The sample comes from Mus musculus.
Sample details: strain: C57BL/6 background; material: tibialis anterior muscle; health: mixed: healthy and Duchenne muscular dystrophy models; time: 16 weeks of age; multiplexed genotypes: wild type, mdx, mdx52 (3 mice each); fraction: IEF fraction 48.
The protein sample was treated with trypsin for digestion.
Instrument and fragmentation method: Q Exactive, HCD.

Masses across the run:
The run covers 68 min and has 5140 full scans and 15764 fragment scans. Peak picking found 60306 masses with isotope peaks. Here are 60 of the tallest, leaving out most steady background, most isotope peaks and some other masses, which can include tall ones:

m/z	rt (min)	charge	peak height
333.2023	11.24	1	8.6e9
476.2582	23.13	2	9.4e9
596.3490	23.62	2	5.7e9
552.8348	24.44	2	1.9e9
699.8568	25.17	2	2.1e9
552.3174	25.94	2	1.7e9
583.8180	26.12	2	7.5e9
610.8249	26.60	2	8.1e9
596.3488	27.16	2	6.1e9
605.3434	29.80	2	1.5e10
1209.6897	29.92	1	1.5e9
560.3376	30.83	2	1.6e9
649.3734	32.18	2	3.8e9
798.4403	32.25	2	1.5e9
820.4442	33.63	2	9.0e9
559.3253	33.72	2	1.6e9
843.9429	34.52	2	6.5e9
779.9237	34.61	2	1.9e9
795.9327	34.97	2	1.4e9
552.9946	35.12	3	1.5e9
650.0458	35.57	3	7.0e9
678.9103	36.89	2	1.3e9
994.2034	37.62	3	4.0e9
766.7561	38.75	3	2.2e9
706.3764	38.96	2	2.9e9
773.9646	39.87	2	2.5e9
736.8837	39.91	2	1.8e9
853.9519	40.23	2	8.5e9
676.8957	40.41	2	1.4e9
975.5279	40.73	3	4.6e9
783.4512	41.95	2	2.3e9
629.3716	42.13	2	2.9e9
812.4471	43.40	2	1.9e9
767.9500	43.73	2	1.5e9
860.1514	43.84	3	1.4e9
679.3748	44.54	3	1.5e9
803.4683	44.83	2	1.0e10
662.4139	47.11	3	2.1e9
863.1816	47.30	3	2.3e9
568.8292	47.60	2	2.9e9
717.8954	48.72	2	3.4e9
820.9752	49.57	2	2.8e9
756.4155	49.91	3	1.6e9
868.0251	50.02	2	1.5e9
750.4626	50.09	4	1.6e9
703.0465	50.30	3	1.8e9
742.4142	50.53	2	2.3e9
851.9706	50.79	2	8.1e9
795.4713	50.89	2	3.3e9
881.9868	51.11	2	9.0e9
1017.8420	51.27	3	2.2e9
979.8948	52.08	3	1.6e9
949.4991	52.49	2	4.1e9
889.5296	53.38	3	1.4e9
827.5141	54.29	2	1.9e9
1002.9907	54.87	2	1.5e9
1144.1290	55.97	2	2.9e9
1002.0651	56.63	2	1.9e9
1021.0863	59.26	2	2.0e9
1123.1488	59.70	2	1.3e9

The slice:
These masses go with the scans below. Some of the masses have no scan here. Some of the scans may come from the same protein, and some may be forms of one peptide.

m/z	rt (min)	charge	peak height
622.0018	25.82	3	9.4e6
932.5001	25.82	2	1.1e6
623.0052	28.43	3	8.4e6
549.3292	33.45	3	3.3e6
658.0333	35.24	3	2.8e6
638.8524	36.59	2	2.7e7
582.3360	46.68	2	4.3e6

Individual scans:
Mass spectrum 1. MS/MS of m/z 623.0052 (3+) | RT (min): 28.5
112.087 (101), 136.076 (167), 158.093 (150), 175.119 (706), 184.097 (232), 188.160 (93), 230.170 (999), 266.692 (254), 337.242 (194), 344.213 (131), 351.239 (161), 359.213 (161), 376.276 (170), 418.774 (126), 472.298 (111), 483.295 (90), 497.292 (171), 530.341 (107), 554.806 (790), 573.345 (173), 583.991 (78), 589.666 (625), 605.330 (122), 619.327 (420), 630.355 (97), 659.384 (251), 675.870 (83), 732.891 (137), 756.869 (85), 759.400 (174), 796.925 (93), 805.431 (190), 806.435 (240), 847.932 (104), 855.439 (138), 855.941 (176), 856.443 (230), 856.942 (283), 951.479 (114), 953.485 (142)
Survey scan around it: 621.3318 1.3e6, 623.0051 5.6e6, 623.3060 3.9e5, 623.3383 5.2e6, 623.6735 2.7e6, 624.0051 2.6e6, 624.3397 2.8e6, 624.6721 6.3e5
Interpretation: [+229.1629]-NK[+229.1629]YEDEINK[+100.0160]R
Est. probability: 90%
Assigned peaks: 175.119 -> y1; 630.355 -> y4; 759.400 -> y5; 344.213 -> b1; 351.239 -> b2^2; 497.292 -> b4^2; 554.806 -> b5^2; 619.327 -> b6^2; 675.870 -> b7^2; 732.891 -> b8^2; 158.093 -> y1-17; 112.087 -> imm(R-17); 136.076 -> imm(Y); 230.170 -> whole tag

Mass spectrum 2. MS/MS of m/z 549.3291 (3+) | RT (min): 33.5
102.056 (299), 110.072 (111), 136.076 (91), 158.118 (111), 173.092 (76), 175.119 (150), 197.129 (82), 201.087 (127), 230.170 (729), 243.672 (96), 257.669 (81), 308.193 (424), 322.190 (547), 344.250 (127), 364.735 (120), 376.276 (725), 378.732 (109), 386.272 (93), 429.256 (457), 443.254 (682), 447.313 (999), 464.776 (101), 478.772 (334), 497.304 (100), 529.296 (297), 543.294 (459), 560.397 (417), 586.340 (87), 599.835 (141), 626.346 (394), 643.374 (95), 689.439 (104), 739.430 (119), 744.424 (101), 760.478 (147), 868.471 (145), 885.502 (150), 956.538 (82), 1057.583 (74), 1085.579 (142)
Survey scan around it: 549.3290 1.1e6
Interpretation: [+229.1629]-RQELEAELAK[+229.1629] isolated at M+1
Est. probability: 90%
Assigned peaks: 376.276 -> y1; 447.313 -> y2; 560.397 -> y3; 689.439 -> y4; 760.478 -> y5; 386.272 -> b1; 257.669 -> b2^2; 643.374 -> b3; 322.190 -> b3^2; 378.732 -> b4^2; 885.502 -> b5; 443.254 -> b5^2; 956.538 -> b6; 478.772 -> b6^2; 1085.579 -> b7; 543.294 -> b7^2; 599.835 -> b8^2; 497.304 -> b2-17; 626.346 -> b3-17; 739.430 -> b4-17; 868.471 -> b5-17; 1057.583 -> a7; 173.092 -> int(EA-28); 201.087 -> int(EA); 102.056 -> imm(E); 230.170 -> whole tag

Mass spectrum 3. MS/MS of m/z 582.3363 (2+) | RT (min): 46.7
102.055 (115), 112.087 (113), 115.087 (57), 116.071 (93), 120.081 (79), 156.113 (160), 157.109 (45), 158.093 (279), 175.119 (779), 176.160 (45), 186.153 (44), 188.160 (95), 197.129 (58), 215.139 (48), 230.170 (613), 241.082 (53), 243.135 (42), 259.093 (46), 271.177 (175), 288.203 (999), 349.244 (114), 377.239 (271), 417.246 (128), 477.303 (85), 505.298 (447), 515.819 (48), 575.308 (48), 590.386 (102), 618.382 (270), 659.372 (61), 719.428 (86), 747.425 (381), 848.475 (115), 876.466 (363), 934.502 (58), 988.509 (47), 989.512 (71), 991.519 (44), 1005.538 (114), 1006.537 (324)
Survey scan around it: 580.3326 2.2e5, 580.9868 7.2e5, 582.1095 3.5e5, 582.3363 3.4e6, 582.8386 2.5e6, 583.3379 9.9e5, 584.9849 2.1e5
Interpretation: [+229.1629]-FQLEELR
Est. probability: 99%
Assigned peaks: 175.119 -> y1; 288.203 -> y2; 417.246 -> y3; 659.372 -> y5; 377.239 -> b1; 505.298 -> b2; 618.382 -> b3; 747.425 -> b4; 876.466 -> b5; 157.109 -> y1-18; 158.093 -> y1-17; 271.177 -> y2-17; 349.244 -> a1; 477.303 -> a2; 590.386 -> a3; 719.428 -> a4; 848.475 -> a5; 215.139 -> int(LE-28); 241.082 -> int(EE-18); 243.135 -> int(LE); 259.093 -> int(EE); 102.055 -> imm(E); 112.087 -> imm(R-17); 120.081 -> imm(F); 230.170 -> whole tag

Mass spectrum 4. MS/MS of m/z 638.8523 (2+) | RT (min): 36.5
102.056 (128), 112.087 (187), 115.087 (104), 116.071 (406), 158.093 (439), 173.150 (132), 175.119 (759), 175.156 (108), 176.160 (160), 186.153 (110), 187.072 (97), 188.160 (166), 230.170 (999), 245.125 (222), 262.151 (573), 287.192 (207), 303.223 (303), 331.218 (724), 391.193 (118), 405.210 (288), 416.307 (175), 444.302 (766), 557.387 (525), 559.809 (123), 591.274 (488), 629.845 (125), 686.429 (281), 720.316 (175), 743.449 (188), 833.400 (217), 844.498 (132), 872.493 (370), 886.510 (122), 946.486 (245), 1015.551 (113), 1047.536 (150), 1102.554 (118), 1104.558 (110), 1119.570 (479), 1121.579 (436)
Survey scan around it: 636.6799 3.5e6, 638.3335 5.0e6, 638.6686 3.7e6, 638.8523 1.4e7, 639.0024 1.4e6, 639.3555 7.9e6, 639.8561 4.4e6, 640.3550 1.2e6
Interpretation: [+229.1629]-TLLEGE[+14.0157]ESR
Est. probability: 60%
Lower-ranked matches: [+229.1629]-TLLEGEE[+14.0157]SR (25%)
The peaks do not settle the modification site.
Assigned peaks (best match): 175.119 -> y1; 262.151 -> y2; 391.193 -> y3; 591.274 -> y5; 720.316 -> y6; 833.400 -> y7; 946.486 -> y8; 331.218 -> b1; 444.302 -> b2; 557.387 -> b3; 686.429 -> b4; 743.449 -> b5; 886.510 -> b6; 1015.551 -> b7; 158.093 -> y1-17; 245.125 -> y2-17; 303.223 -> a1; 416.307 -> a2; 629.845 -> precursor-18^2; 187.072 -> int(EG); 102.056 -> imm(E); 112.087 -> imm(R-17); 230.170 -> whole tag

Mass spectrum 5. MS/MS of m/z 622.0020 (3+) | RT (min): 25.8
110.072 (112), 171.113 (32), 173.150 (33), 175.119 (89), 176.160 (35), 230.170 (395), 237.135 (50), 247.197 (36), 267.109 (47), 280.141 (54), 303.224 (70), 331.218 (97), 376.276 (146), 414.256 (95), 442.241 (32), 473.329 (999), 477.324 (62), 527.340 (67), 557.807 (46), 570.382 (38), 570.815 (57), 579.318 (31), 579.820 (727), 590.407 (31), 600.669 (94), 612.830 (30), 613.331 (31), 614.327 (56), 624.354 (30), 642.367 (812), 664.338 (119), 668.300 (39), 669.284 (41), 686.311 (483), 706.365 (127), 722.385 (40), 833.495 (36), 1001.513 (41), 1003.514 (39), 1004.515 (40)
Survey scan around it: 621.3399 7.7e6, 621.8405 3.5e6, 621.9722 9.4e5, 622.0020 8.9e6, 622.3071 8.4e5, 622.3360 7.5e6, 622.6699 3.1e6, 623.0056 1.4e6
Interpretation: [+229.1629]-TM[+15.9949]IDPTSREDPK[+229.1629]
Est. probability: 90%
Assigned peaks: 376.276 -> y1; 473.329 -> y2; 579.820 -> y8^2; 331.218 -> b1; 706.365 -> b4; 570.815 -> y8-18^2; 414.256 -> b2-64; 527.340 -> b3-64; 642.367 -> b4-64; 303.224 -> a1; 600.669 -> precursor-64^3; 442.241 -> int(PTSR); 686.311 -> int(PTSRED); 230.170 -> whole tag

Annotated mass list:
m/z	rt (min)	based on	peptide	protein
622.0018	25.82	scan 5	[+229.1629]-TM[+15.9949]IDPTSREDPK[+229.1629]	Parvb
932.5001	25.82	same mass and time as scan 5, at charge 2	[+229.1629]-TM[+15.9949]IDPTSREDPK[+229.1629]	Parvb
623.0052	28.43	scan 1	[+229.1629]-NK[+229.1629]YEDEINK[+100.0160]R	KRT1 of Homo sapiens (or a close relative), a contaminant
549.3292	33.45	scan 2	[+229.1629]-RQELEAELAK[+229.1629] isolated at M+1	-
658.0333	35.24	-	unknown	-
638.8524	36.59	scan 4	[+229.1629]-TLLEGE[+14.0157]ESR (site uncertain)	KRT1 of Homo sapiens (or a close relative), a contaminant
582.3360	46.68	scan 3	[+229.1629]-FQLEELR	Atxn2l

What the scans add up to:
- Scans 1 and 4: 2 peptides of Keratin, type II cytoskeletal 1 (KRT1, P04264, Homo sapiens), a common contaminant. These scans cover residues 268-277 and 484-492 of its 644 residues. 1 of the peptides could also come from a close relative.